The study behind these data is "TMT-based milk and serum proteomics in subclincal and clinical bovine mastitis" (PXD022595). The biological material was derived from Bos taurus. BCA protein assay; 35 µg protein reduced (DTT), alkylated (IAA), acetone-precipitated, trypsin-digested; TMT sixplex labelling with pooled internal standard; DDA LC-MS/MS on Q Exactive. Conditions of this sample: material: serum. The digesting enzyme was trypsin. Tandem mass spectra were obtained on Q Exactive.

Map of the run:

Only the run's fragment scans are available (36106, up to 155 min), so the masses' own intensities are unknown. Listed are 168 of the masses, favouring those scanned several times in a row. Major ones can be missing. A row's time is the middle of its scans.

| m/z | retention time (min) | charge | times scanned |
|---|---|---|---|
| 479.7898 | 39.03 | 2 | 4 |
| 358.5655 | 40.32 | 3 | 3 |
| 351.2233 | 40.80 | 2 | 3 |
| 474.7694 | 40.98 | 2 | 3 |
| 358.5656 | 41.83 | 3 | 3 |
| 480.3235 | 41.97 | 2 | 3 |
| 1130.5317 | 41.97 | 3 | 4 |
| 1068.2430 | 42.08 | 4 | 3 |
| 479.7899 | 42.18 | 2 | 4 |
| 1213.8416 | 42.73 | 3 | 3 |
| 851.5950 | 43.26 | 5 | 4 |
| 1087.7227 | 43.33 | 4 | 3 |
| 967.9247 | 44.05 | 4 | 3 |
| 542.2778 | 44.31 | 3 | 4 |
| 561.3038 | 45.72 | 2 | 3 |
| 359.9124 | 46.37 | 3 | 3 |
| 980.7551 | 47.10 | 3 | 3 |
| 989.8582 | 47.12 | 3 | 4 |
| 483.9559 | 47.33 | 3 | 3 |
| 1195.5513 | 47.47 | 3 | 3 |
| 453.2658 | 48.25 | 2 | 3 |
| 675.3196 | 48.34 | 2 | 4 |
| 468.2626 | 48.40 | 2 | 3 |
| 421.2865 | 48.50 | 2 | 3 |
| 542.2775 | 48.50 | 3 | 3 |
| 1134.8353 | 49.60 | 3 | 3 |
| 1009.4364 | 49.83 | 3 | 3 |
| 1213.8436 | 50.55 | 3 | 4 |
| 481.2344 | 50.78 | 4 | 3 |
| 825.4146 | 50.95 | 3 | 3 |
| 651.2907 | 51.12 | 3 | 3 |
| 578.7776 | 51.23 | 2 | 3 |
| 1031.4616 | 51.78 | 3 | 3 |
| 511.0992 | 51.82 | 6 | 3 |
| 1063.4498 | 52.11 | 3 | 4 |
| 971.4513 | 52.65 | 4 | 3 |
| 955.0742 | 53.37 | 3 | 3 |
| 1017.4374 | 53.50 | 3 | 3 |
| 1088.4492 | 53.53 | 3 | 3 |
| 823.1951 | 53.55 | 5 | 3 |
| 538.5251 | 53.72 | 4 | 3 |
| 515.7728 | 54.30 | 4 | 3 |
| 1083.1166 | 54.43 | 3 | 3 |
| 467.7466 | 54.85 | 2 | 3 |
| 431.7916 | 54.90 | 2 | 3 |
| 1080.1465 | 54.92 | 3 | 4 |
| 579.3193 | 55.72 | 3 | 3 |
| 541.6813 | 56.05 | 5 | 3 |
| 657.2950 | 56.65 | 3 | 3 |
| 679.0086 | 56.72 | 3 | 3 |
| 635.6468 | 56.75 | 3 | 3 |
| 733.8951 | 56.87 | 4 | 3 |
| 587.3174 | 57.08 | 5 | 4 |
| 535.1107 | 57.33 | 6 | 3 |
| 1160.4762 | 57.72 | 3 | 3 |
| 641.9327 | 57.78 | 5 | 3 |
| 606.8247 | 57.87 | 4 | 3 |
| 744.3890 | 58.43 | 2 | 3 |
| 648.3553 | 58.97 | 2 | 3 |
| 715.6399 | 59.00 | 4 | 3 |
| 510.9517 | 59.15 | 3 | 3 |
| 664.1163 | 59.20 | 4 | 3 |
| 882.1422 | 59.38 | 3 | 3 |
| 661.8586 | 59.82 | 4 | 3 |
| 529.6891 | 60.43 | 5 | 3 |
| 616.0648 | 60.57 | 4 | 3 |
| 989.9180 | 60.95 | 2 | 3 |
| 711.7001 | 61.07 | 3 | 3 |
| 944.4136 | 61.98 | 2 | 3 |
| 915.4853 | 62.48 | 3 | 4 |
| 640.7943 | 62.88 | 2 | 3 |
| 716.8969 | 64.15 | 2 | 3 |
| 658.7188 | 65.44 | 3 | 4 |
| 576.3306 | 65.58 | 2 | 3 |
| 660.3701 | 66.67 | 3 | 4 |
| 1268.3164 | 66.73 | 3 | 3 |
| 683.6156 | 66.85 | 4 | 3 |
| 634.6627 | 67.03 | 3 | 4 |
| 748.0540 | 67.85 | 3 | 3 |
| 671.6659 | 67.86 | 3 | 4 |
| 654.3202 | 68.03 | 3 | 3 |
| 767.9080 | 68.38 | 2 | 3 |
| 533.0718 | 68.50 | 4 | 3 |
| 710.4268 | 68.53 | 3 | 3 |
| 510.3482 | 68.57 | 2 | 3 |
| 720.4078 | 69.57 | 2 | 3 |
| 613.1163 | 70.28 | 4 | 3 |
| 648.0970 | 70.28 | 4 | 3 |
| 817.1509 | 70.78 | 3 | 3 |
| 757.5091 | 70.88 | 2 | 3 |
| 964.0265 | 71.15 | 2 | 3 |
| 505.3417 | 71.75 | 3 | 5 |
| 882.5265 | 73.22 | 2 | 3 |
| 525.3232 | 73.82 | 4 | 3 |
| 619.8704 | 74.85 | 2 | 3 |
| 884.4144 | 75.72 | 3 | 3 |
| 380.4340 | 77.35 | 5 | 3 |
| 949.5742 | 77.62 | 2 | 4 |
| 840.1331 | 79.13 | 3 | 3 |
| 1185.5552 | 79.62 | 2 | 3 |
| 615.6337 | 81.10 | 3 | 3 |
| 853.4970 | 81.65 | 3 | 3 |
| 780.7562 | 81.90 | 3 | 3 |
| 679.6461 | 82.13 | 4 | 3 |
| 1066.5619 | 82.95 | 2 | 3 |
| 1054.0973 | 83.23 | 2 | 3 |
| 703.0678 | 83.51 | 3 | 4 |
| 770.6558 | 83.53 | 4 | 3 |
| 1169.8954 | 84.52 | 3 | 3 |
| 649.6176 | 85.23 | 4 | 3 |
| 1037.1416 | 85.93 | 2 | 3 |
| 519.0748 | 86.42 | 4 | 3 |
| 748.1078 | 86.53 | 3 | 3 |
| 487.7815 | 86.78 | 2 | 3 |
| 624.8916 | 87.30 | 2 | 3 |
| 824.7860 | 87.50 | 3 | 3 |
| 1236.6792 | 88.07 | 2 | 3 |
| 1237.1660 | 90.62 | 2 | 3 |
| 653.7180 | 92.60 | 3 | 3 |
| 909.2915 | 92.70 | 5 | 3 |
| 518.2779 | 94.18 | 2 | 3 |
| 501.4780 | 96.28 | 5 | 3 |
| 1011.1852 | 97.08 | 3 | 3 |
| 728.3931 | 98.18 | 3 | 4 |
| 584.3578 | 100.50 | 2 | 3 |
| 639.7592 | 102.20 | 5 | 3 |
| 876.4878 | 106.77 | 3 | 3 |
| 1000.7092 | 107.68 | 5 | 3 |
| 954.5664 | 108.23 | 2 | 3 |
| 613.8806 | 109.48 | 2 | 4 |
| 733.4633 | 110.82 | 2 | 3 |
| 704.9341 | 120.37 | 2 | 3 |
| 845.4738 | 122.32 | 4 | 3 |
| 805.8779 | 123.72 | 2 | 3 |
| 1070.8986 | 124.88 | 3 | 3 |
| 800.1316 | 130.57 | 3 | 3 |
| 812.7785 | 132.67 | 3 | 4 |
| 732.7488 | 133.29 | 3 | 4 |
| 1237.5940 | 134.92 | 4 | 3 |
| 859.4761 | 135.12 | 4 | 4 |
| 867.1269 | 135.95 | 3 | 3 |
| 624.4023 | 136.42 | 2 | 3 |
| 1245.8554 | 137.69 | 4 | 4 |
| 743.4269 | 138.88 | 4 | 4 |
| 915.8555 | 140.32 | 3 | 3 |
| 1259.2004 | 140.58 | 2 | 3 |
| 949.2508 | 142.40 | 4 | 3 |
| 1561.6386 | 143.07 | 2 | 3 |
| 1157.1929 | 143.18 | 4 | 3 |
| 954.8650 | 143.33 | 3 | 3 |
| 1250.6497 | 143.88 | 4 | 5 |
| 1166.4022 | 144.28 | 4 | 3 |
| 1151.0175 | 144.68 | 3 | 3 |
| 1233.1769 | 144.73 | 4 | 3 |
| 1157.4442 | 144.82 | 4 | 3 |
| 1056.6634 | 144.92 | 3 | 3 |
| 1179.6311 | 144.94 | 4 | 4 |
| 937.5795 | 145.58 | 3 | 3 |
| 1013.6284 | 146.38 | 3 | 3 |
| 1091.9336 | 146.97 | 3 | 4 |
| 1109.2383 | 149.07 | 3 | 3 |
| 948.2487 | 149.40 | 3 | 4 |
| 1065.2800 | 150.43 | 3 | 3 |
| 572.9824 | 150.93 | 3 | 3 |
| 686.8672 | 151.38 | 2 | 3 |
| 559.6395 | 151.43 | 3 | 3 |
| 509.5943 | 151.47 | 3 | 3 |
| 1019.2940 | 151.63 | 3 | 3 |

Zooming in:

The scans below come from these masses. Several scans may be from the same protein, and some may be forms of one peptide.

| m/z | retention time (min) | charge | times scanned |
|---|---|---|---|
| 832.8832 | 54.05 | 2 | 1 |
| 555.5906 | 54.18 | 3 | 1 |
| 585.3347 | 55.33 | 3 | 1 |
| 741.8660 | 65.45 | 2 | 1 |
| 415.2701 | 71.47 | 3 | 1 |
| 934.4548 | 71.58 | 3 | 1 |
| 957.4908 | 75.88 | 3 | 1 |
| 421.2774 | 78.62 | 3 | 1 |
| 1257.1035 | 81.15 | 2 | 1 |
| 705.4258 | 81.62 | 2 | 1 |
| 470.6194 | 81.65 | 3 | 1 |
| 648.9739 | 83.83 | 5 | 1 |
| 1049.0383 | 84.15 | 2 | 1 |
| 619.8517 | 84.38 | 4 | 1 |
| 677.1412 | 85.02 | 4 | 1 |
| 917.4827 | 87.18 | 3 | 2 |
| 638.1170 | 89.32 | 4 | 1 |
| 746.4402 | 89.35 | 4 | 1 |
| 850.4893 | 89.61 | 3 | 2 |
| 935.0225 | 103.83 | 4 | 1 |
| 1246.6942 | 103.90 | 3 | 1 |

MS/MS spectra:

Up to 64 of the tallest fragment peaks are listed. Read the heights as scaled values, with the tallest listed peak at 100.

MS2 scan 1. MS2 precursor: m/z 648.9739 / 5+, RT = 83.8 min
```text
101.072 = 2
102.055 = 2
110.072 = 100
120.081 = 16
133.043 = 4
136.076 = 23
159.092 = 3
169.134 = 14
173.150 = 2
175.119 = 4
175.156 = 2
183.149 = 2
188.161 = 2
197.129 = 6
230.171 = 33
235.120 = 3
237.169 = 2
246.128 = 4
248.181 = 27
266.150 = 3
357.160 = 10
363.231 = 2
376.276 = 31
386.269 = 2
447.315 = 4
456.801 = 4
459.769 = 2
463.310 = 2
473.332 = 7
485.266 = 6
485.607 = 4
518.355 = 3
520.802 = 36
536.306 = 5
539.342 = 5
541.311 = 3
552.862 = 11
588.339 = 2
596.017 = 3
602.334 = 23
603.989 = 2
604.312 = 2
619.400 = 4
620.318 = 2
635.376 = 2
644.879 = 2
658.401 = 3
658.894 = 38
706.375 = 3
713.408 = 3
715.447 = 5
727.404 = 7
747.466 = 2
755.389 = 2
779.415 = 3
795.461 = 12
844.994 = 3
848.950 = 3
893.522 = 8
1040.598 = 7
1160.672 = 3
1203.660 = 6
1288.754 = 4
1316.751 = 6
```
Peak identities:
- 376.276: y1 +K[+229.1629]
- 447.315: y2 +A
- 518.355: y3 +A
- 619.400: y4 +T
- 747.466: y5 +Q
- 552.862: y6²⁺ +K[+229.1629]
- 658.894: y8²⁺ +PD
- 715.447: y9²⁺ +L
- 795.461: y10²⁺ +C[+57.0215]
- 844.994: y11²⁺ +V
- 893.522: y12²⁺ +P
- 596.017: y12³⁺
- 386.269: b1 +[+229.1629]-R
- 363.231: b4²⁺ +PIE
- 1040.598: b7 +LSD
- 520.802: b7²⁺
- 1203.660: b8 +Y
- 602.334: b8²⁺
- 1316.751: b9 +I
- 727.404: b10²⁺ +H
- 485.266: b10³⁺
- 603.989: b13³⁺ +PVC[+57.0215]
- 1288.754: a9
- 169.134: internal PV-CO
- 197.129: internal PV
- 235.120: internal HP
- 357.160: internal PVC[+57.0215]
- 101.072: imm. Q
- 102.055: imm. E
- 110.072: imm. H
- 133.043: imm. C(cam)
- 136.076: imm. Y
- 230.171: intact tag
Peptide candidates:
1. [+229.1629]-RPIELSDYIHPVC[+57.0215]LPDK[+229.1629]QTAAK[+229.1629] with an M+2 precursor: 0.99
From: Prothrombin (F2, P00735)

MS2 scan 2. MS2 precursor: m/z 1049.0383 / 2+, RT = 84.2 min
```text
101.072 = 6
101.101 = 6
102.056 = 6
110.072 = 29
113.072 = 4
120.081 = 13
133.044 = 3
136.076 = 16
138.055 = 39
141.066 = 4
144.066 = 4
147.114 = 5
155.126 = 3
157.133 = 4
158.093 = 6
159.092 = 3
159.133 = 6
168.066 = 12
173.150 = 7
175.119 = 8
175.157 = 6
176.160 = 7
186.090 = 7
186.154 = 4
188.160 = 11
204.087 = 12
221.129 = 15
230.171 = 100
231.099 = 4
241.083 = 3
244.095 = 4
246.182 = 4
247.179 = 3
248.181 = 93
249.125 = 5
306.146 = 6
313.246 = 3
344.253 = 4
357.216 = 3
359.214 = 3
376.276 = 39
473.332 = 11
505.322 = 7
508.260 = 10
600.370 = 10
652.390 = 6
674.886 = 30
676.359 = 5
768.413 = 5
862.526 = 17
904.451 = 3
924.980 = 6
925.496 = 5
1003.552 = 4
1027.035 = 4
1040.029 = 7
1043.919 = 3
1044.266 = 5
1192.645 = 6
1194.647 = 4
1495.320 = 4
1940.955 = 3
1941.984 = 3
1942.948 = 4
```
Peak identities:
- 376.276: y1 +K[+229.1629]
- 505.322: y2 +E
- 652.390: y3 +F
- 862.526: y5 +PL
- 674.886: y9²⁺
- 924.980: y15²⁺
- 249.125: b2 +TF
- 306.146: b3 +G
- 221.129: a2
- 1040.029: precursor-H2O²⁺
- 186.090: internal GAG
- 102.056: imm. E
- 120.081: imm. F
- 133.044: imm. C(cam)
- 230.171: intact tag
Peptide candidates:
1. TFGAGEADC[+57.0215]GLRPLFEK[+229.1629]: 0.85
From: Prothrombin (F2, P00735)

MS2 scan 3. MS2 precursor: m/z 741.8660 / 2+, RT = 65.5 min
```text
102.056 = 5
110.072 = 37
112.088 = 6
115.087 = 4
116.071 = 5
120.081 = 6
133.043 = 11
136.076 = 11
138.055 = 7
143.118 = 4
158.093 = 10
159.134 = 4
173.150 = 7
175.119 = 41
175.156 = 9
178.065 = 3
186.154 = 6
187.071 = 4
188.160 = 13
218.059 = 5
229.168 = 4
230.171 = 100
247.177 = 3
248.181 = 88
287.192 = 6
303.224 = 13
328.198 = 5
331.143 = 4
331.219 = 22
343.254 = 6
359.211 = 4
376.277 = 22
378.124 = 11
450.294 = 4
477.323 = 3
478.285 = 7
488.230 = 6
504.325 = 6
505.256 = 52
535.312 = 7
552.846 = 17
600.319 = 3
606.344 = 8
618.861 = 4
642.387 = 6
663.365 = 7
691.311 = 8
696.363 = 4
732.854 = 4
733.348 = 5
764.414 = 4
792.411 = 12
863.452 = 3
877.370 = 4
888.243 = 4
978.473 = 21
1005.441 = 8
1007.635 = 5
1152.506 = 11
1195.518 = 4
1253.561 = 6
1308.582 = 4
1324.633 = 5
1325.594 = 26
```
Peak identities:
- 175.119: y1 +R
- 505.256: y4 +C[+57.0215]GL
- 691.311: y6 +AD
- 877.370: y8 +GE
- 1005.441: y10 +GA
- 1152.506: y11 +F
- 331.219: b1 +[+229.1629]-T
- 478.285: b2 +F
- 535.312: b3 +G
- 606.344: b4 +A
- 663.365: b5 +G
- 792.411: b6 +E
- 863.452: b7 +A
- 978.473: b8 +D
- 1195.518: b10 +C[+57.0215]G
- 158.093: y1-NH3
- 328.198: y3-NH3
- 488.230: y4-NH3
- 303.224: a1
- 450.294: a2
- 764.414: a6
- 732.854: precursor-H2O²⁺
- 733.348: precursor-NH3²⁺
- 331.143: internal C[+57.0215]GL
- 102.056: imm. E
- 112.088: imm. R-NH3
- 120.081: imm. F
- 133.043: imm. C(cam)
- 230.171: intact tag
Peptide candidates:
1. [+229.1629]-TFGAGEADC[+57.0215]GLR: 0.99
From: Prothrombin (F2, P00735)

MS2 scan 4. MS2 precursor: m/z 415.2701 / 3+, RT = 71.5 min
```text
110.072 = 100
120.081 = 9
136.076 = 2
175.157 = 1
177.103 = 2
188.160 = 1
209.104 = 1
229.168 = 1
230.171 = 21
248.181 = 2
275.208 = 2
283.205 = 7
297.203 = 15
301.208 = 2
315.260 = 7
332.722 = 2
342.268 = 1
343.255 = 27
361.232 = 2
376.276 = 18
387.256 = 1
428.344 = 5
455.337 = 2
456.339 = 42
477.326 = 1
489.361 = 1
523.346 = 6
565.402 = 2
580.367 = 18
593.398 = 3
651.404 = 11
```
Peak identities:
- 376.276: y1 +K[+229.1629]
- 523.346: y2 +F
- 580.367: y3 +G
- 651.404: y4 +A
- 343.255: b1 +[+229.1629]-L
- 456.339: b2 +L
- 593.398: b3 +H
- 297.203: b3²⁺
- 332.722: b4²⁺ +A
- 361.232: b5²⁺ +G
- 315.260: a1
- 428.344: a2
- 565.402: a3
- 209.104: internal HA
- 110.072: imm. H
- 120.081: imm. F
- 230.171: intact tag
Peptide candidates:
1. [+229.1629]-LLHAGFK[+229.1629]: 0.99
From: Prothrombin (F2, P00735)

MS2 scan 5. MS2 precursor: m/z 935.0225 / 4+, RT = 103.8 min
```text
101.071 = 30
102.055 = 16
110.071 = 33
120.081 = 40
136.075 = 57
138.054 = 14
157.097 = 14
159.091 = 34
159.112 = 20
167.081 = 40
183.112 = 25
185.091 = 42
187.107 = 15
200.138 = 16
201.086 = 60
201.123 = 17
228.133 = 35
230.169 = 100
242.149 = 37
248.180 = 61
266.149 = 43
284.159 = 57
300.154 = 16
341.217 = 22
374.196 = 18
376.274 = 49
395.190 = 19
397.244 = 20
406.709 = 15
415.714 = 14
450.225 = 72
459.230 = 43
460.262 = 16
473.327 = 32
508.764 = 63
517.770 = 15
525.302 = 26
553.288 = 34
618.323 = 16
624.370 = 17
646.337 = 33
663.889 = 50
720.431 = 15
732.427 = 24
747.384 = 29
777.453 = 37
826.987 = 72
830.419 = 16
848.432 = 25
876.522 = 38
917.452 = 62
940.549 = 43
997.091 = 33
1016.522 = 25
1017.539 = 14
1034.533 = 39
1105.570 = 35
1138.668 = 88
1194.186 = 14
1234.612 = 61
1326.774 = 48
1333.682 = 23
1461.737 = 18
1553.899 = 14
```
Peak identities:
- 376.274: y1 +K[+229.1629]
- 732.427: y4 +PVC[+57.0215]
- 1326.774: y9
- 663.889: y9²⁺
- 720.431: y10²⁺ +L
- 1553.899: y11 +N
- 777.453: y11²⁺
- 826.987: y12²⁺ +V
- 876.522: y13²⁺ +V
- 940.549: y14²⁺ +Q
- 997.091: y15²⁺ +L
- 1138.668: y18²⁺ +PSV
- 460.262: b2 +[+229.1629]-ET
- 646.337: b3 +W
- 747.384: b4 +T
- 848.432: b5 +T
- 1034.533: b7 +SV
- 1105.570: b8 +A
- 1234.612: b9 +E
- 1333.682: b10 +V
- 1461.737: b11 +Q
- 1194.186: y19-NH3²⁺
- 830.419: b5-H2O
- 917.452: b6-H2O
- 1016.522: b7-H2O
- 157.097: internal PS-CO
- 159.112: internal SV-CO
- 167.081: internal PS-H2O
- 185.091: internal PS
- 187.107: internal SV
- 200.138: internal VQ-CO
- 201.086: internal AE
- 228.133: internal VQ
- 242.149: internal LQ
- 266.149: internal PSV-H2O
- 284.159: internal PSV
- 300.154: internal VAE
- 341.217: internal VLQ
- 397.244: internal PSVL
- 525.302: internal PSVLQ
- 624.370: internal PSVLQV
- 101.071: imm. Q
- 102.055: imm. E
- 159.091: imm. W
- 230.169: intact tag
Peptide candidates:
1. [+229.1629]-ETWTTSVAEVQPSVLQVVNLPLVERPVC[+57.0215]K[+229.1629]: 0.99
From: Prothrombin (F2, P00735)

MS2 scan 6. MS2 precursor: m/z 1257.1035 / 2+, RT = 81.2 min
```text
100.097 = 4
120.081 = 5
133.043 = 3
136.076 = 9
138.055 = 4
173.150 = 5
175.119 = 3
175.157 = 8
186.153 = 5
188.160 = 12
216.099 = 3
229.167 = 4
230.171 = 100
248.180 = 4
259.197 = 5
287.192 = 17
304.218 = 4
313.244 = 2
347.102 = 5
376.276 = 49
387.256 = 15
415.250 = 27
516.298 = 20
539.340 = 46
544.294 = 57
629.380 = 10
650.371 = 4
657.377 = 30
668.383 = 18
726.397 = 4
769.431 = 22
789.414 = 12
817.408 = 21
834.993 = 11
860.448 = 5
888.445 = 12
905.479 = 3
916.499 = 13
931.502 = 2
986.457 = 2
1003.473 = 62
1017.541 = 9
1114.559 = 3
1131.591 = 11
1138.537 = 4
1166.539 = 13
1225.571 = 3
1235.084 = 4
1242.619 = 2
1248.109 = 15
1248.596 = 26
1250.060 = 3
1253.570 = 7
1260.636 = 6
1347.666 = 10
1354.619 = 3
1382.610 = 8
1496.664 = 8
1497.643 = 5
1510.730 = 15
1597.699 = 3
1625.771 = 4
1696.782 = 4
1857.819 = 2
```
Peak identities:
- 376.276: y1 +K[+229.1629]
- 539.340: y2 +Y
- 668.383: y3 +E
- 769.431: y4 +T
- 916.499: y5 +F
- 1017.541: y6 +T
- 1131.591: y7 +N
- 1260.636: y8 +E
- 1347.666: y9 +S
- 1510.730: y10 +Y
- 1696.782: y12 +AD
- 287.192: b1 +[+229.1629]-G
- 415.250: b2 +Q
- 544.294: b3 +E
- 657.377: b4 +L
- 817.408: b5 +C[+57.0215]
- 888.445: b6 +A
- 1003.473: b7 +D
- 1166.539: b8 +Y
- 1253.570: b9 +S
- 1382.610: b10 +E
- 1496.664: b11 +N
- 1597.699: b12 +T
- 650.371: y3-H2O
- 1114.559: y7-NH3
- 1242.619: y8-H2O
- 259.197: a1
- 387.256: a2
- 516.298: a3
- 629.380: a4
- 789.414: a5
- 860.448: a6
- 1138.537: a8
- 1225.571: a9
- 1354.619: a10
- 1248.596: precursor-NH3²⁺
- 216.099: internal NT
- 347.102: internal C[+57.0215]AD
- 120.081: imm. F
- 133.043: imm. C(cam)
- 136.076: imm. Y
- 230.171: intact tag
Peptide candidates:
1. [+229.1629]-GQELC[+57.0215]ADYSENTFTEYK[+229.1629]: 0.99
From: Vitamin D-binding protein (GC, Q3MHN5)

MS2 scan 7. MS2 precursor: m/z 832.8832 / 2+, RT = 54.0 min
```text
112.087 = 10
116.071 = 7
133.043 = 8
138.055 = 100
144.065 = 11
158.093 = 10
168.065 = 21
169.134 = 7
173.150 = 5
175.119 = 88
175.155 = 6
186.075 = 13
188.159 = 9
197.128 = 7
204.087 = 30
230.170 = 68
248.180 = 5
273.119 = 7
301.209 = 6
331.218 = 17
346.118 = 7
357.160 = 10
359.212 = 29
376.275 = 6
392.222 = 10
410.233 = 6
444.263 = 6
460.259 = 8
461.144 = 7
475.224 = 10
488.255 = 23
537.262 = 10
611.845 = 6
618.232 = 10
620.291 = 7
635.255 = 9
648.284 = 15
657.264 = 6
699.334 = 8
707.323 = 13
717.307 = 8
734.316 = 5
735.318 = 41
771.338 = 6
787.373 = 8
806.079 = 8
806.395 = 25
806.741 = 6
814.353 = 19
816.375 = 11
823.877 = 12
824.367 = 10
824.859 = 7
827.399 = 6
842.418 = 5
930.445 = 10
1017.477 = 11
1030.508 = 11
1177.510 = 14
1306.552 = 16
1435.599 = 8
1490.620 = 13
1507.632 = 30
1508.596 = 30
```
Peak identities:
- 175.119: y1 +R
- 475.224: y4 +GQD
- 635.255: y5 +C[+57.0215]
- 930.445: y8 +VPV
- 1017.477: y9 +S
- 1177.510: y10 +C[+57.0215]
- 1306.552: y11 +E
- 359.212: b1 +[+229.1629]-E
- 488.255: b2 +E
- 648.284: b3 +C[+57.0215]
- 735.318: b4 +S
- 1030.508: b7 +VPV
- 158.093: y1-NH3
- 273.119: y2-NH3
- 618.232: y5-NH3
- 814.353: y7-NH3
- 717.307: b4-H2O
- 816.375: b5-H2O
- 331.218: a1
- 460.259: a2
- 620.291: a3
- 707.323: a4
- 823.877: precursor-H2O²⁺
- 824.367: precursor-NH3²⁺
- 169.134: internal VP-CO
- 197.128: internal VP
- 346.118: internal C[+57.0215]GQ
- 357.160: internal PVC[+57.0215]
- 461.144: internal C[+57.0215]GQD
- 657.264: internal PVC[+57.0215]GQD
- 112.087: imm. R-NH3
- 133.043: imm. C(cam)
- 230.170: intact tag
Peptide candidates:
1. [+229.1629]-EEC[+57.0215]SVPVC[+57.0215]GQDR: 0.99
From: Prothrombin (F2, P00735)

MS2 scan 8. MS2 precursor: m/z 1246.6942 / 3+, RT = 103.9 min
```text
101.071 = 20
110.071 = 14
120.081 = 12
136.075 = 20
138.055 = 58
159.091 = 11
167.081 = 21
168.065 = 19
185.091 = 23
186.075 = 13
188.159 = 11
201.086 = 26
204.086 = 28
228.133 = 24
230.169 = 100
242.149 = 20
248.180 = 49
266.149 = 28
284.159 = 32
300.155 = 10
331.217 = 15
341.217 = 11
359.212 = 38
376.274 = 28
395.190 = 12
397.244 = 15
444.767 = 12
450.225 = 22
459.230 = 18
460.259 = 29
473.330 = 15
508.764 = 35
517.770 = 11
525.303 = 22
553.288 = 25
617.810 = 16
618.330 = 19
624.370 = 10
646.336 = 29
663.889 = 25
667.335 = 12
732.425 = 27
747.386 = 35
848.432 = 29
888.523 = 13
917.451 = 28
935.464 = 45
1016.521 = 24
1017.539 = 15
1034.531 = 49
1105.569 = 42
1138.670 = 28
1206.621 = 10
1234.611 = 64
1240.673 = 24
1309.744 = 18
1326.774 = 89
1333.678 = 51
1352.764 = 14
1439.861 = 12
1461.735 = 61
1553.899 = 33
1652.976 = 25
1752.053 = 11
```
Peak identities:
- 376.274: y1 +K[+229.1629]
- 732.425: y4 +PVC[+57.0215]
- 888.523: y5 +R
- 444.767: y5²⁺
- 1326.774: y9
- 663.889: y9²⁺
- 1439.861: y10 +L
- 1553.899: y11 +N
- 1652.976: y12 +V
- 1138.670: y18²⁺
- 359.212: b1 +[+229.1629]-E
- 460.259: b2 +T
- 646.336: b3 +W
- 747.386: b4 +T
- 848.432: b5 +T
- 935.464: b6 +S
- 1034.531: b7 +V
- 1105.569: b8 +A
- 1234.611: b9 +E
- 1333.678: b10 +V
- 1461.735: b11 +Q
- 1309.744: y9-NH3
- 917.451: b6-H2O
- 1016.521: b7-H2O
- 331.217: a1
- 1206.621: a9
- 1240.673: precursor-NH3³⁺
- 167.081: internal PS-H2O
- 185.091: internal PS
- 201.086: internal AE
- 228.133: internal VQ
- 242.149: internal LQ
- 266.149: internal PSV-H2O
- 284.159: internal PSV
- 300.155: internal VAE
- 341.217: internal VLQ
- 397.244: internal PSVL
- 525.303: internal PSVLQ
- 624.370: internal PSVLQV
- 101.071: imm. Q
- 159.091: imm. W
- 230.169: intact tag
Peptide candidates:
1. [+229.1629]-ETWTTSVAEVQPSVLQVVNLPLVERPVC[+57.0215]K[+229.1629] with an M+1 precursor: 0.75
2. [+229.1629]-ETWTTSVAEVQ[+0.9840]PSVLQVVNLPLVERPVC[+57.0215]K[+229.1629]: 0.05
3. [+229.1629]-ETWTTSVAEVQPSVLQ[+0.9840]VVNLPLVERPVC[+57.0215]K[+229.1629]: 0.05
From: Prothrombin (F2, P00735)

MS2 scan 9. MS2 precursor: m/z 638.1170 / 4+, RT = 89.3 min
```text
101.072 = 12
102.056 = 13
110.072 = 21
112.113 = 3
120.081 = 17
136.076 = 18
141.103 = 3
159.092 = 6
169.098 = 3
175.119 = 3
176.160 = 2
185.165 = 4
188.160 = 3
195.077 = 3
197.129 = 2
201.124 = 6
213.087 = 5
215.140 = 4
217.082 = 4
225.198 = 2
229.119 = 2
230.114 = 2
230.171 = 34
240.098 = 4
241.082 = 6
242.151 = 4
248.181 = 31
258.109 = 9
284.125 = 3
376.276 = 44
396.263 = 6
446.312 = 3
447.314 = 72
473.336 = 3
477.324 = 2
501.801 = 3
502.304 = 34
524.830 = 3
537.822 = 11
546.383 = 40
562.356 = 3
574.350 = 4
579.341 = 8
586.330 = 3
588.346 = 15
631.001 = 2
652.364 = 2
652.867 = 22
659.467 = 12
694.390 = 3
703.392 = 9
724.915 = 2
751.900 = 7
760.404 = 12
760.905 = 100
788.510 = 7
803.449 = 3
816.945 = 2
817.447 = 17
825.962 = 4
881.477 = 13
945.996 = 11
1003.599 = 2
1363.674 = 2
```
Peak identities:
- 376.276: y1 +K[+229.1629]
- 447.314: y2 +A
- 546.383: y3 +V
- 659.467: y4 +L
- 788.510: y5 +E
- 396.263: b3²⁺ +[+229.1629]-GK[+229.1629]F
- 1003.599: b5 +PD
- 502.304: b5²⁺
- 537.822: b6²⁺ +A
- 588.346: b7²⁺ +T
- 652.867: b8²⁺ +E
- 703.392: b9²⁺ +T
- 760.905: b10²⁺ +D
- 817.447: b11²⁺ +L
- 881.477: b12²⁺ +Q
- 945.996: b13²⁺ +E
- 579.341: b7-H2O²⁺
- 694.390: b9-H2O²⁺
- 751.900: b10-H2O²⁺
- 201.124: internal DL-CO
- 213.087: internal PD
- 217.082: internal TD
- 229.119: internal DL
- 230.114: internal QE-CO
- 240.098: internal QE-H2O
- 242.151: internal LQ
- 258.109: internal QE
- 284.125: internal PDA
- 101.072: imm. Q
- 102.056: imm. E
- 120.081: imm. F
- 230.171: intact tag
Peptide candidates:
1. [+229.1629]-GK[+229.1629]FPDATETDLQELVAK[+229.1629]: 0.99
From: Vitamin D-binding protein (GC, Q3MHN5)

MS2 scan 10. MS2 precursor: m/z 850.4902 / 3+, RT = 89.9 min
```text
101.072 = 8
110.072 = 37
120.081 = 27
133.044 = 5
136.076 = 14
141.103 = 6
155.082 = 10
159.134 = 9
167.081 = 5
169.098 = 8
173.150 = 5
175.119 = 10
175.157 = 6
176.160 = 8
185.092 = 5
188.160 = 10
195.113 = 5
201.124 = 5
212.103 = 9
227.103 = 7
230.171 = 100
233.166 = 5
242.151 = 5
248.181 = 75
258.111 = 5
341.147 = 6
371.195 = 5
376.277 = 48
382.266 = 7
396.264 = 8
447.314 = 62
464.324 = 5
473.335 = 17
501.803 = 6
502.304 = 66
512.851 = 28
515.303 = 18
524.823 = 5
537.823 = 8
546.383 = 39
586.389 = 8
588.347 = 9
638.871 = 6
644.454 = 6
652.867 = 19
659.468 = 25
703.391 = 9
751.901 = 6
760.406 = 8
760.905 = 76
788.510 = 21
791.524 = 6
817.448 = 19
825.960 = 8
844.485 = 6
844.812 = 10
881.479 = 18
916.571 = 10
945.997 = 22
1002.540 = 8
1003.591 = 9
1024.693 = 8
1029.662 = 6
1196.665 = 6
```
Same neutral mass as scan 9, at another charge. Shared peaks include that scan's b11²⁺, b12²⁺, b13²⁺, y1, y2, y3, y4 and y5.
Peak identities:
- 376.277: y1 +K[+229.1629]
- 447.314: y2 +A
- 546.383: y3 +V
- 659.468: y4 +L
- 788.510: y5 +E
- 916.571: y6 +Q
- 1029.662: y7 +L
- 644.454: b2 +[+229.1629]-GK[+229.1629]
- 791.524: b3 +F
- 396.264: b3²⁺
- 502.304: b5²⁺ +PD
- 537.823: b6²⁺ +A
- 588.347: b7²⁺ +T
- 652.867: b8²⁺ +E
- 703.391: b9²⁺ +T
- 760.905: b10²⁺ +D
- 817.448: b11²⁺ +L
- 881.479: b12²⁺ +Q
- 945.997: b13²⁺ +E
- 1002.540: b14²⁺ +L
- 751.901: b10-H2O²⁺
- 844.485: precursor-H2O³⁺
- 844.812: precursor-NH3³⁺
- 242.151: internal LQ
- 258.111: internal QE
- 371.195: internal LQE
- 101.072: imm. Q
- 120.081: imm. F
- 230.171: intact tag
Peptide candidates:
1. [+229.1629]-GK[+229.1629]FPDATETDLQELVAK[+229.1629]: 0.99
From: Vitamin D-binding protein (GC, Q3MHN5)

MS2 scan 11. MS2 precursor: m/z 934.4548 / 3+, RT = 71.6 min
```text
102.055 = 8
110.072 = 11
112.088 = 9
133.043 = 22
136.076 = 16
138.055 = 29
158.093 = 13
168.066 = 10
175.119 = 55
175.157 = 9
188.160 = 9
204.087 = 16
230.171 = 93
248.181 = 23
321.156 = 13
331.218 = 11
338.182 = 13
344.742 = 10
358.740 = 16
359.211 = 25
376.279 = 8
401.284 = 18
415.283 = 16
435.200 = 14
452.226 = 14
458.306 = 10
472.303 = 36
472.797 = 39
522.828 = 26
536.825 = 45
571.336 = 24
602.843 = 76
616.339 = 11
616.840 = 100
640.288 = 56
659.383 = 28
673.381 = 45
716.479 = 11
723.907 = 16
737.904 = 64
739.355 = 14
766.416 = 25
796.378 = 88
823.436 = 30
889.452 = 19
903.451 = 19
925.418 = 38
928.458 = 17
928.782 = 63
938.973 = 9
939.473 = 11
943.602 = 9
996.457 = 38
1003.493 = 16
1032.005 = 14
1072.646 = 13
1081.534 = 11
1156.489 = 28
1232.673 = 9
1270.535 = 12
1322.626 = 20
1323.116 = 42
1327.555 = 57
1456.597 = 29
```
Peak identities:
- 175.119: y1 +R
- 338.182: y2 +Y
- 452.226: y3 +N
- 640.288: y5 +GM
- 739.355: y6 +V
- 796.378: y7 +G
- 925.418: y8 +E
- 996.457: y9 +A
- 1156.489: y10 +C[+57.0215]
- 1270.535: y11 +N
- 1327.555: y12 +G
- 1456.597: y13 +E
- 359.211: b1 +[+229.1629]-E
- 716.479: b2 +K[+229.1629]
- 358.740: b2²⁺
- 415.283: b3²⁺ +L
- 943.602: b4 +N
- 472.303: b4²⁺
- 1072.646: b5 +E
- 536.825: b5²⁺
- 1232.673: b6 +C[+57.0215]
- 616.840: b6²⁺
- 673.381: b7²⁺ +L
- 737.904: b8²⁺ +E
- 766.416: b9²⁺ +G
- 823.436: b10²⁺ +N
- 903.451: b11²⁺ +C[+57.0215]
- 938.973: b12²⁺ +A
- 1003.493: b13²⁺ +E
- 1032.005: b14²⁺ +G
- 1081.534: b15²⁺ +V
- 158.093: y1-NH3
- 321.156: y2-NH3
- 435.200: y3-NH3
- 331.218: a1
- 928.458: precursor-H2O³⁺
- 928.782: precursor-NH3³⁺
- 102.055: imm. E
- 112.088: imm. R-NH3
- 133.043: imm. C(cam)
- 136.076: imm. Y
- 230.171: intact tag
- 939.473: b12²⁺ isotope
Peptide candidates:
1. [+229.1629]-EK[+229.1629]LNEC[+57.0215]LEGNC[+57.0215]AEGVGMNYR: 0.99
From: Prothrombin (F2, P00735)

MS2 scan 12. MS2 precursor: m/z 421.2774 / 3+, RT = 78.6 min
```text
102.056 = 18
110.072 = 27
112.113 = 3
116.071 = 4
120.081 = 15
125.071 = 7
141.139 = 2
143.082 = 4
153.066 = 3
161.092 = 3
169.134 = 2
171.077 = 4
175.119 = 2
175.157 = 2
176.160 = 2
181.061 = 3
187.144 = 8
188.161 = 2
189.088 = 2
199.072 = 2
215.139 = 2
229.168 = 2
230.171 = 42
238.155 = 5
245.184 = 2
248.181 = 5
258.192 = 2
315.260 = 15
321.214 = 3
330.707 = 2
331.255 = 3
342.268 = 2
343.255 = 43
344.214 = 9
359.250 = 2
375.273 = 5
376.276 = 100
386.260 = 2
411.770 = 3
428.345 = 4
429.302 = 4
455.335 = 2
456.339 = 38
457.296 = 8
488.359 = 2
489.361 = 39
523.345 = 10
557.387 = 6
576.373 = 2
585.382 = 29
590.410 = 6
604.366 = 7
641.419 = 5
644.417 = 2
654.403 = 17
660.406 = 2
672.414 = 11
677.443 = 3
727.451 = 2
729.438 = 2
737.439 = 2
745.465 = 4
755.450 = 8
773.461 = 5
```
Peak identities:
- 376.276: y1 +K[+229.1629]
- 489.361: y2 +L
- 245.184: y2²⁺
- 590.410: y3 +T
- 677.443: y4 +S
- 343.255: b1 +[+229.1629]-I
- 456.339: b2 +L
- 585.382: b3 +E
- 672.414: b4 +S
- 773.461: b5 +T
- 359.250: y1-NH3
- 330.707: y4-NH3²⁺
- 654.403: b4-H2O
- 755.450: b5-H2O
- 315.260: a1
- 428.345: a2
- 557.387: a3
- 644.417: a4
- 745.465: a5
- 161.092: internal ST-CO
- 171.077: internal ST-H2O
- 187.144: internal TL-CO
- 189.088: internal ST
- 215.139: internal TL
- 102.056: imm. E
- 230.171: intact tag
Peptide candidates:
1. [+229.1629]-ILESTLK[+229.1629]: 0.99
From: Vitamin D-binding protein (GC, Q3MHN5)

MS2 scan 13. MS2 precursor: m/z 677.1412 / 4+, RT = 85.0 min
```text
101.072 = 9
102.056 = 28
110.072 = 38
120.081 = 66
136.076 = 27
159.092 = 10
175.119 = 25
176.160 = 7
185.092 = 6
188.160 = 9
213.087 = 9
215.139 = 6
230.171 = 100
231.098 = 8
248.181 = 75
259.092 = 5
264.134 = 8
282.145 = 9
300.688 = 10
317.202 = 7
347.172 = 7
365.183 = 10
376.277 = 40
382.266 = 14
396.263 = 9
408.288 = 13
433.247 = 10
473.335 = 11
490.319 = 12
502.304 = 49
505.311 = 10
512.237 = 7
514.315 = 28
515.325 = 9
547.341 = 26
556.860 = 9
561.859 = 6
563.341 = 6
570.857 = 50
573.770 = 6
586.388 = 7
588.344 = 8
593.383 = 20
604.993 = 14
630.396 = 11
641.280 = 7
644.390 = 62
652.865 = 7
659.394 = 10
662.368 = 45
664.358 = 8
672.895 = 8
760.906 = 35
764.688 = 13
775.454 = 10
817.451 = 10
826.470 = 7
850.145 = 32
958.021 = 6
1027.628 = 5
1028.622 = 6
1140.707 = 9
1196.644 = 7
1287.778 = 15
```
Compared with scan 10, the neutral mass is about 156.09 Da heavier. Shared peaks include scan 10's b3²⁺, b5²⁺, b7²⁺, b8²⁺, b10²⁺ and b11²⁺.
Peak identities:
- 175.119: y1 +R
- 408.288: y5²⁺
- 593.383: y8²⁺ +LQE
- 958.021: y15²⁺
- 396.263: b3²⁺ +[+229.1629]-GK[+229.1629]F
- 502.304: b5²⁺ +PD
- 588.344: b7²⁺ +AT
- 652.865: b8²⁺ +E
- 760.906: b10²⁺ +TD
- 817.451: b11²⁺ +L
- 586.388: y3-NH3
- 101.072: imm. Q
- 102.056: imm. E
- 120.081: imm. F
- 230.171: intact tag
Peptide candidates:
1. [+229.1629]-GK[+229.1629]FPDATETDLQELVAK[+229.1629]R: 0.90
From: Vitamin D-binding protein (GC, Q3MHN5)

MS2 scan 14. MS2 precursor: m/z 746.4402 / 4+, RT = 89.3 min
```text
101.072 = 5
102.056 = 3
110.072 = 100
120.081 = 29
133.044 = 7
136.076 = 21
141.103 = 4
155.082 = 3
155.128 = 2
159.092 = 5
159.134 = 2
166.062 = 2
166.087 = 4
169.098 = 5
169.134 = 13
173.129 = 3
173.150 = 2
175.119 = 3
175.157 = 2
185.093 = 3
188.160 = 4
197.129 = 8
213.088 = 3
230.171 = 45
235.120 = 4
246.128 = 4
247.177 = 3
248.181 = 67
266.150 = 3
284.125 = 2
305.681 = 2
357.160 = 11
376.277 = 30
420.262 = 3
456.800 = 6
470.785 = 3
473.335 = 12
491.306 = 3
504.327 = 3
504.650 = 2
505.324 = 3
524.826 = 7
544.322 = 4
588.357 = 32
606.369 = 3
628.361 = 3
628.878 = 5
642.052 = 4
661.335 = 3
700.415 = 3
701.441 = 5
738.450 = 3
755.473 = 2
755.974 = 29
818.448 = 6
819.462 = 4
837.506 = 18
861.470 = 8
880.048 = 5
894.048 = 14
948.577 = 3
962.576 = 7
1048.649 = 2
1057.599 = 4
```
Peak identities:
- 376.277: y1 +K[+229.1629]
- 491.306: y2 +D
- 588.357: y3 +P
- 701.441: y4 +L
- 861.470: y5 +C[+57.0215]
- 1057.599: y7 +PV
- 755.974: b9²⁺
- 837.506: b10²⁺ +Y
- 894.048: b11²⁺ +I
- 962.576: b12²⁺ +H
- 642.052: b12³⁺
- 169.134: internal PV-CO
- 185.093: internal PD-CO
- 197.129: internal PV
- 213.088: internal PD
- 235.120: internal HP
- 357.160: internal PVC[+57.0215]
- 102.056: imm. E
- 110.072: imm. H
- 133.044: imm. C(cam)
- 136.076: imm. Y
- 230.171: intact tag
Peptide candidates:
1. [+229.1629]-LK[+229.1629]RPIELSDYIHPVC[+57.0215]LPDK[+229.1629] with an M+2 precursor: 0.99
From: Prothrombin (F2, P00735)

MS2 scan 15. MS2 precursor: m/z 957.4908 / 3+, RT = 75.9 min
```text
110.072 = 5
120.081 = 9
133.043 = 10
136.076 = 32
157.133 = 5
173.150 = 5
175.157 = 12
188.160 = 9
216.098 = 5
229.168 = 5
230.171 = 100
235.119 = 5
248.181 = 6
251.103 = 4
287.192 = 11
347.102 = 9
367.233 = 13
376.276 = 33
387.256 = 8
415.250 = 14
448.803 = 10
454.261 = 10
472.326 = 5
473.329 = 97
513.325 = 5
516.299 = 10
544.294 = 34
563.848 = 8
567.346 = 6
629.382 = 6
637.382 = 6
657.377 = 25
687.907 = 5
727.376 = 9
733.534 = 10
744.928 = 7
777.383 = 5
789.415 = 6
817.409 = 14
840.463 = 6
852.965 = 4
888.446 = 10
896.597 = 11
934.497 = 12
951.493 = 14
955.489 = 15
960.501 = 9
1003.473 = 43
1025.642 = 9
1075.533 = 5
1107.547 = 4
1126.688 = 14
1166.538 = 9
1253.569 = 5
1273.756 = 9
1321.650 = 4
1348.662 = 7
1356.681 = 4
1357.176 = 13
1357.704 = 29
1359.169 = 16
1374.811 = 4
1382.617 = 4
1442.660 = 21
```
Relative to scan 6, the neutral mass is about 357.26 Da heavier. The peaks in common include that scan's b4, b5, b6, b7, b8, b9, b10 and y1. Shifted by that mass: that scan's y2 to 896.597 (y3 here), y3 to 1025.642 (y4 here), y4 to 1126.688 (y5 here), y5 to 1273.756 (y6 here), y6 to 1374.811 (y7 here).
Peak identities:
- 376.276: y1 +K[+229.1629]
- 733.534: y2 +K[+229.1629]
- 896.597: y3 +Y
- 448.803: y3²⁺
- 1025.642: y4 +E
- 513.325: y4²⁺
- 1126.688: y5 +T
- 563.848: y5²⁺
- 1273.756: y6 +F
- 637.382: y6²⁺
- 1374.811: y7 +T
- 687.907: y7²⁺
- 744.928: y8²⁺ +N
- 852.965: y10²⁺ +SE
- 934.497: y11²⁺ +Y
- 1107.547: y14²⁺ +C[+57.0215]AD
- 287.192: b1 +[+229.1629]-G
- 415.250: b2 +Q
- 544.294: b3 +E
- 657.377: b4 +L
- 817.409: b5 +C[+57.0215]
- 888.446: b6 +A
- 1003.473: b7 +D
- 1166.538: b8 +Y
- 1253.569: b9 +S
- 1382.617: b10 +E
- 387.256: a2
- 516.299: a3
- 629.382: a4
- 789.415: a5
- 951.493: precursor-H2O³⁺
- 216.098: internal NT
- 251.103: internal YS
- 347.102: internal C[+57.0215]AD
- 120.081: imm. F
- 133.043: imm. C(cam)
- 136.076: imm. Y
- 230.171: intact tag
Peptide candidates:
1. [+229.1629]-GQELC[+57.0215]ADYSENTFTEYK[+229.1629]K[+229.1629]: 0.99
From: Vitamin D-binding protein (GC, Q3MHN5)

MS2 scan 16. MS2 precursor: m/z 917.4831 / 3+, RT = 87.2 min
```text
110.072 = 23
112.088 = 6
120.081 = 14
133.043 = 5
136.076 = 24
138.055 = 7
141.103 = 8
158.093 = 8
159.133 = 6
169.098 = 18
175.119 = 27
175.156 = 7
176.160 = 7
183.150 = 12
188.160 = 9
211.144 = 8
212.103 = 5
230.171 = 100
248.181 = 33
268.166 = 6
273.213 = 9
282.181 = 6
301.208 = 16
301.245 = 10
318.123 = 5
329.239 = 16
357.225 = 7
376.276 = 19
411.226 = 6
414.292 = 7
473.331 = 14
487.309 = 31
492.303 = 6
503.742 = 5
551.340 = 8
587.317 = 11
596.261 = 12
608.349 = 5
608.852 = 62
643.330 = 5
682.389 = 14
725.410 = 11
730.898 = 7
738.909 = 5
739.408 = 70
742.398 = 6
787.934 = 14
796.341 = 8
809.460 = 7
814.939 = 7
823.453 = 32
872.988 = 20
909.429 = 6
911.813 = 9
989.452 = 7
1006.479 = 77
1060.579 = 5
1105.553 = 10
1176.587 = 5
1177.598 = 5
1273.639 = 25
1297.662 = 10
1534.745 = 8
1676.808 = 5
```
Peak identities:
- 175.119: y1 +R
- 596.261: y4 +NFC[+57.0215]
- 796.341: y6 +AE
- 909.429: y7 +L
- 1006.479: y8 +P
- 503.742: y8²⁺
- 1105.553: y9 +V
- 1176.587: y10 +A
- 1273.639: y11 +P
- 1534.745: y13 +FN
- 301.208: b1 +[+229.1629]-A
- 414.292: b2 +L
- 487.309: b5²⁺ +SK[+229.1629]D
- 551.340: b6²⁺ +Q
- 608.852: b7²⁺ +D
- 682.389: b8²⁺ +F
- 739.408: b9²⁺ +N
- 787.934: b10²⁺ +P
- 823.453: b11²⁺ +A
- 872.988: b12²⁺ +V
- 158.093: y1-NH3
- 318.123: y2-NH3
- 989.452: y8-NH3
- 730.898: b9-NH3²⁺
- 814.939: b11-NH3²⁺
- 273.213: a1
- 473.331: a3
- 911.813: precursor-NH3³⁺
- 141.103: internal PA-CO
- 169.098: internal PA
- 183.150: internal PL-CO
- 211.144: internal PL
- 212.103: internal NP
- 268.166: internal PAV
- 282.181: internal PLA
- 411.226: internal PLAE
- 112.088: imm. R-NH3
- 120.081: imm. F
- 133.043: imm. C(cam)
- 230.171: intact tag
- 1177.598: y10 isotope
Peptide candidates:
1. [+229.1629]-ALSK[+229.1629]DQDFNPAVPLAENFC[+57.0215]R: 0.99
From: Prothrombin (F2, P00735)

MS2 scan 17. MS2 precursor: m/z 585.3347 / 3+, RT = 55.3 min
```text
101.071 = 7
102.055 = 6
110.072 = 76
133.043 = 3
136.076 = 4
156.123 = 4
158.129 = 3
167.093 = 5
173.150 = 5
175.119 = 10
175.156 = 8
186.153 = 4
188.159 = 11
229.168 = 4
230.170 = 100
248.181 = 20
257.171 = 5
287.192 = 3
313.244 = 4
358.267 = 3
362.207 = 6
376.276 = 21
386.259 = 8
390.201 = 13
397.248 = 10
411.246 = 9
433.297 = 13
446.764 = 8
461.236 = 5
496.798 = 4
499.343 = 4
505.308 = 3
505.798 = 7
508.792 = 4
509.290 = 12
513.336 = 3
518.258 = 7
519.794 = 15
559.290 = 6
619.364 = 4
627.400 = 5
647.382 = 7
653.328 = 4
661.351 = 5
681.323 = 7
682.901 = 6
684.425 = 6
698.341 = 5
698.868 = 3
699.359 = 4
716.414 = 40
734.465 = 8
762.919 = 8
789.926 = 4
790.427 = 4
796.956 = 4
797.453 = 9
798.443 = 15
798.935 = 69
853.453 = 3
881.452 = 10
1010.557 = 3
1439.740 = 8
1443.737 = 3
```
Peak identities:
- 376.276: y1 +K[+229.1629]
- 433.297: y2 +G
- 619.364: y4 +GE
- 716.414: y5 +P
- 647.382: y8²⁺ +GYK[+229.1629]
- 682.901: y9²⁺ +A
- 390.201: b1 +[+229.1629]-C[+57.0215]
- 461.236: b2 +A
- 518.258: b3 +G
- 681.323: b4 +Y
- 519.794: b5²⁺ +K[+229.1629]
- 661.351: b8²⁺ +PGE
- 358.267: y1-H2O
- 362.207: a1
- 653.328: a4
- 102.055: imm. E
- 133.043: imm. C(cam)
- 136.076: imm. Y
- 230.170: intact tag
Peptide candidates:
1. [+229.1629]-C[+57.0215]AGYK[+229.1629]PGEGK[+229.1629]: 0.99
From: Prothrombin (F2, P00735)

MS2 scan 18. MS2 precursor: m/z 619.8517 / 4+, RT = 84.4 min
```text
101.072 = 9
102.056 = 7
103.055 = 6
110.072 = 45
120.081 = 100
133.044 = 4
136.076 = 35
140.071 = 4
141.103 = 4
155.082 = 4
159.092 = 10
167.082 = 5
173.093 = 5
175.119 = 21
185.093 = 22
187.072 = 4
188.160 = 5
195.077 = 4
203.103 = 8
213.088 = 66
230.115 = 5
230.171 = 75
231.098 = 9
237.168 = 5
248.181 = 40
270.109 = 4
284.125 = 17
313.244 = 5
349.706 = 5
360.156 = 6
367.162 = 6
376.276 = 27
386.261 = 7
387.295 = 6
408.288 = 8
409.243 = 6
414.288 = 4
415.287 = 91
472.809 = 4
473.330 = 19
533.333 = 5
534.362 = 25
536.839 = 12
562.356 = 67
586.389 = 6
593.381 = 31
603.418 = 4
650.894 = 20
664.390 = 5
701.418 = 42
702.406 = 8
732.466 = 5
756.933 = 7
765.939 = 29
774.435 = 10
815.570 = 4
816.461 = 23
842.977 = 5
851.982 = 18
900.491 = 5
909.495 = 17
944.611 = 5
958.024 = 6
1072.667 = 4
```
Against scan 13, the neutral mass is about 229.16 Da lighter. The peaks in common include scan 13's y1, y5²⁺, y8²⁺ and y15²⁺.
Peak identities:
- 175.119: y1 +R
- 603.418: y3 +AK[+229.1629]
- 815.570: y5 +LV
- 408.288: y5²⁺
- 944.611: y6 +E
- 472.809: y6²⁺
- 1072.667: y7 +Q
- 536.839: y7²⁺
- 593.381: y8²⁺ +L
- 650.894: y9²⁺ +D
- 701.418: y10²⁺ +T
- 765.939: y11²⁺ +E
- 816.461: y12²⁺ +T
- 851.982: y13²⁺ +A
- 909.495: y14²⁺ +D
- 958.024: y15²⁺ +P
- 415.287: b2 +GK[+229.1629]
- 562.356: b3 +F
- 774.435: b5 +PD
- 586.389: y3-NH3
- 756.933: y11-H2O²⁺
- 842.977: y13-H2O²⁺
- 900.491: y14-H2O²⁺
- 387.295: a2
- 534.362: a3
- 155.082: internal AT-H2O
- 173.093: internal AT
- 185.093: internal PD-CO
- 187.072: internal DA
- 203.103: internal TE-CO
- 213.088: internal PD
- 231.098: internal TE
- 284.125: internal PDA
- 360.156: internal FPD
- 101.072: imm. Q
- 102.056: imm. E
- 120.081: imm. F
- 230.171: intact tag
Peptide candidates:
1. GK[+229.1629]FPDATETDLQELVAK[+229.1629]R: 0.99
From: Vitamin D-binding protein (GC, Q3MHN5)

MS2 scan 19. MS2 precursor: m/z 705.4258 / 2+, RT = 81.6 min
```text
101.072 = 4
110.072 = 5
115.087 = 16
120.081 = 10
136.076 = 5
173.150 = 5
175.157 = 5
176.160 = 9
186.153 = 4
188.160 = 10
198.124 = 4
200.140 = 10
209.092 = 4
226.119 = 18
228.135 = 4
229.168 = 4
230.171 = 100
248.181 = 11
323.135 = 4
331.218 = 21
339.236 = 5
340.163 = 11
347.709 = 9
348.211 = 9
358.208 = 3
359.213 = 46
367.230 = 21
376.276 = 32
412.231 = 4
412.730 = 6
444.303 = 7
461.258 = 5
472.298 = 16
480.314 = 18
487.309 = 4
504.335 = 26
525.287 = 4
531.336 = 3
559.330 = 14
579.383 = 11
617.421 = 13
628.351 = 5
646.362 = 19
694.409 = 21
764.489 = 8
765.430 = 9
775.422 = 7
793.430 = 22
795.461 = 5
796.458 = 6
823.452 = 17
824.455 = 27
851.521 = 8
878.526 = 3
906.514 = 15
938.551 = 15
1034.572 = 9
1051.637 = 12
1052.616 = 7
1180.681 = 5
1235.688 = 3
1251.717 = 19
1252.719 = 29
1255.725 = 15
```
Peak identities:
- 376.276: y1 +K[+229.1629]
- 504.335: y2 +Q
- 617.421: y3 +I
- 764.489: y4 +F
- 851.521: y5 +S
- 938.551: y6 +S
- 1051.637: y7 +L
- 359.213: b1 +[+229.1629]-E
- 472.298: b2 +L
- 559.330: b3 +S
- 646.362: b4 +S
- 793.430: b5 +F
- 906.514: b6 +I
- 1034.572: b7 +Q
- 487.309: y2-NH3
- 628.351: b4-H2O
- 775.422: b5-H2O
- 331.218: a1
- 444.303: a2
- 531.336: a3
- 765.430: a5
- 878.526: a6
- 101.072: imm. Q
- 120.081: imm. F
- 230.171: intact tag
Peptide candidates:
1. [+229.1629]-ELSSFIQK[+229.1629]: 0.99
From: Vitamin D-binding protein (GC, Q3MHN5)

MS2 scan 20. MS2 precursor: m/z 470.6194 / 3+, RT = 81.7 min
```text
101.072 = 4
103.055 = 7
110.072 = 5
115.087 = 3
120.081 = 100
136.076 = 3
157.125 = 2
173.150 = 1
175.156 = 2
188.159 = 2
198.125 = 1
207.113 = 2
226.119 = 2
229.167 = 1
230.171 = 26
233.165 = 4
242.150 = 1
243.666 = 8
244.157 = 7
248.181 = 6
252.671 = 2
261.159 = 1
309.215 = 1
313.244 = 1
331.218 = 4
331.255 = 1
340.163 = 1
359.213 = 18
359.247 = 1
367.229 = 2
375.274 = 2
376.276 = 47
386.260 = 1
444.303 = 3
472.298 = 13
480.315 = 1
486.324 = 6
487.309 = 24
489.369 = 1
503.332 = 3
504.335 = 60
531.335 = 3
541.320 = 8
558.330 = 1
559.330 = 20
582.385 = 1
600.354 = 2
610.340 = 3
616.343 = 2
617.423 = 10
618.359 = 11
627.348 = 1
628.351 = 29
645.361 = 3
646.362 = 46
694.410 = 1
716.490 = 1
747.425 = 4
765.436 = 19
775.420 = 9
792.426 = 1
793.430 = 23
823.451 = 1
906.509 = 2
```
Same neutral mass as scan 19, at another charge and at about the same time. Recurring here: scan 19's b2, b3, b4, b5, b6, y1, y2 and y3.
Peak identities:
- 376.276: y1 +K[+229.1629]
- 504.335: y2 +Q
- 252.671: y2²⁺
- 617.423: y3 +I
- 309.215: y3²⁺
- 359.213: b1 +[+229.1629]-E
- 472.298: b2 +L
- 559.330: b3 +S
- 646.362: b4 +S
- 793.430: b5 +F
- 906.509: b6 +I
- 359.247: y1-NH3
- 486.324: y2-H2O
- 487.309: y2-NH3
- 244.157: y2-NH3²⁺
- 541.320: b3-H2O
- 628.351: b4-H2O
- 775.420: b5-H2O
- 331.218: a1
- 444.303: a2
- 531.335: a3
- 765.436: a5
- 233.165: internal FI-CO
- 242.150: internal IQ
- 261.159: internal FI
- 101.072: imm. Q
- 120.081: imm. F
- 230.171: intact tag
Peptide candidates:
1. [+229.1629]-ELSSFIQK[+229.1629]: 0.99
From: Vitamin D-binding protein (GC, Q3MHN5)

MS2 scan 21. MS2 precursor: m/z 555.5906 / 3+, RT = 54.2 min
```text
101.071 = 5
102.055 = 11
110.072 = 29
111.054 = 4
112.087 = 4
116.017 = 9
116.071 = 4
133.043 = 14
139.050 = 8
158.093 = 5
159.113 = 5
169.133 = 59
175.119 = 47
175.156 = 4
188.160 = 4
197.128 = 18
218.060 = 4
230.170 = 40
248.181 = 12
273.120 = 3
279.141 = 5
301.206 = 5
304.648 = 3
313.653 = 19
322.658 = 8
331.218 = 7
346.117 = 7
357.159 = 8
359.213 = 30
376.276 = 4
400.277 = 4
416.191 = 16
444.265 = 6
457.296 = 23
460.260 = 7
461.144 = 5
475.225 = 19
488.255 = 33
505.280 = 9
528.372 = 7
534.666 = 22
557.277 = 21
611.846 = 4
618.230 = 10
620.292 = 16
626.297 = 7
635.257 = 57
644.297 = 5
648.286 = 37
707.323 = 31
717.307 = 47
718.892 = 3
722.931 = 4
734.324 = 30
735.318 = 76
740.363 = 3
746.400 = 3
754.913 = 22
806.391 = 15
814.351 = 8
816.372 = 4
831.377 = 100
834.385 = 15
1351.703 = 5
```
The same neutral mass as scan 7, at another charge and at about the same time. Recurring here: that scan's b1, b2, b3, b4, y1, y4 and y5.
Peak identities:
- 175.119: y1 +R
- 475.225: y4 +GQD
- 635.257: y5 +C[+57.0215]
- 734.324: y6 +V
- 831.377: y7 +P
- 416.191: y7²⁺
- 359.213: b1 +[+229.1629]-E
- 488.255: b2 +E
- 648.286: b3 +C[+57.0215]
- 735.318: b4 +S
- 834.385: b5 +V
- 158.093: y1-NH3
- 273.120: y2-NH3
- 618.230: y5-NH3
- 814.351: y7-NH3
- 717.307: b4-H2O
- 816.372: b5-H2O
- 331.218: a1
- 460.260: a2
- 620.292: a3
- 707.323: a4
- 806.391: a5
- 169.133: internal VP-CO
- 197.128: internal VP
- 218.060: internal C[+57.0215]G
- 346.117: internal C[+57.0215]GQ
- 357.159: internal PVC[+57.0215]
- 461.144: internal C[+57.0215]GQD
- 101.071: imm. Q
- 102.055: imm. E
- 112.087: imm. R-NH3
- 133.043: imm. C(cam)
- 230.170: intact tag
Peptide candidates:
1. [+229.1629]-EEC[+57.0215]SVPVC[+57.0215]GQDR: 0.99
From: Prothrombin (F2, P00735)

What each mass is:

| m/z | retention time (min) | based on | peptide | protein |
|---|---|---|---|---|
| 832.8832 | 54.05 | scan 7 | [+229.1629]-EEC[+57.0215]SVPVC[+57.0215]GQDR | F2 |
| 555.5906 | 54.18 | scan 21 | [+229.1629]-EEC[+57.0215]SVPVC[+57.0215]GQDR | F2 |
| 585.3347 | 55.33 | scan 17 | [+229.1629]-C[+57.0215]AGYK[+229.1629]PGEGK[+229.1629] | F2 |
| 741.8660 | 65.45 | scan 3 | [+229.1629]-TFGAGEADC[+57.0215]GLR | F2 |
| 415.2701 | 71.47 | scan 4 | [+229.1629]-LLHAGFK[+229.1629] | F2 |
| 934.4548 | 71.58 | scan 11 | [+229.1629]-EK[+229.1629]LNEC[+57.0215]LEGNC[+57.0215]AEGVGMNYR | F2 |
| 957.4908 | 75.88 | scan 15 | [+229.1629]-GQELC[+57.0215]ADYSENTFTEYK[+229.1629]K[+229.1629] | GC |
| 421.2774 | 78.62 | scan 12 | [+229.1629]-ILESTLK[+229.1629] | GC |
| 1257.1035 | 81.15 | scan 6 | [+229.1629]-GQELC[+57.0215]ADYSENTFTEYK[+229.1629] | GC |
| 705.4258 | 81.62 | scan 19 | [+229.1629]-ELSSFIQK[+229.1629] | GC |
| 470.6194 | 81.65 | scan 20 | [+229.1629]-ELSSFIQK[+229.1629] | GC |
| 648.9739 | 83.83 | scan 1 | [+229.1629]-RPIELSDYIHPVC[+57.0215]LPDK[+229.1629]QTAAK[+229.1629] with an M+2 precursor | F2 |
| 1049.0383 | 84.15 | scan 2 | TFGAGEADC[+57.0215]GLRPLFEK[+229.1629] | F2 |
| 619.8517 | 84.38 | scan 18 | GK[+229.1629]FPDATETDLQELVAK[+229.1629]R | GC |
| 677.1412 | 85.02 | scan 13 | [+229.1629]-GK[+229.1629]FPDATETDLQELVAK[+229.1629]R | GC |
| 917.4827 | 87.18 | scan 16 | [+229.1629]-ALSK[+229.1629]DQDFNPAVPLAENFC[+57.0215]R | F2 |
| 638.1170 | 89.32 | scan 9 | [+229.1629]-GK[+229.1629]FPDATETDLQELVAK[+229.1629] | GC |
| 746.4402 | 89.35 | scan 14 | [+229.1629]-LK[+229.1629]RPIELSDYIHPVC[+57.0215]LPDK[+229.1629] with an M+2 precursor | F2 |
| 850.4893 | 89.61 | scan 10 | [+229.1629]-GK[+229.1629]FPDATETDLQELVAK[+229.1629] | GC |
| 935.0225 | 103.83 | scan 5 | [+229.1629]-ETWTTSVAEVQPSVLQVVNLPLVERPVC[+57.0215]K[+229.1629] | F2 |
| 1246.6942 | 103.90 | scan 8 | [+229.1629]-ETWTTSVAEVQPSVLQVVNLPLVERPVC[+57.0215]K[+229.1629] with an M+1 precursor (modification uncertain) | F2 |

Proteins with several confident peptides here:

- Scans 1, 2, 3, 4, 5, 7, 8, 11, 14, 16, 17 and 21: 10 peptides of Prothrombin (F2, P00735). These scans cover residues 99-118, 180-191, 245-264, 331-347, 471-501, 512-540 and 553-562 of its 625 residues.
- Scans 6, 9, 10, 12, 13, 15, 18, 19 and 20: 6 peptides of Vitamin D-binding protein (GC, Q3MHN5). These scans cover residues 363-369, 394-419 and 427-444 of its 474 residues.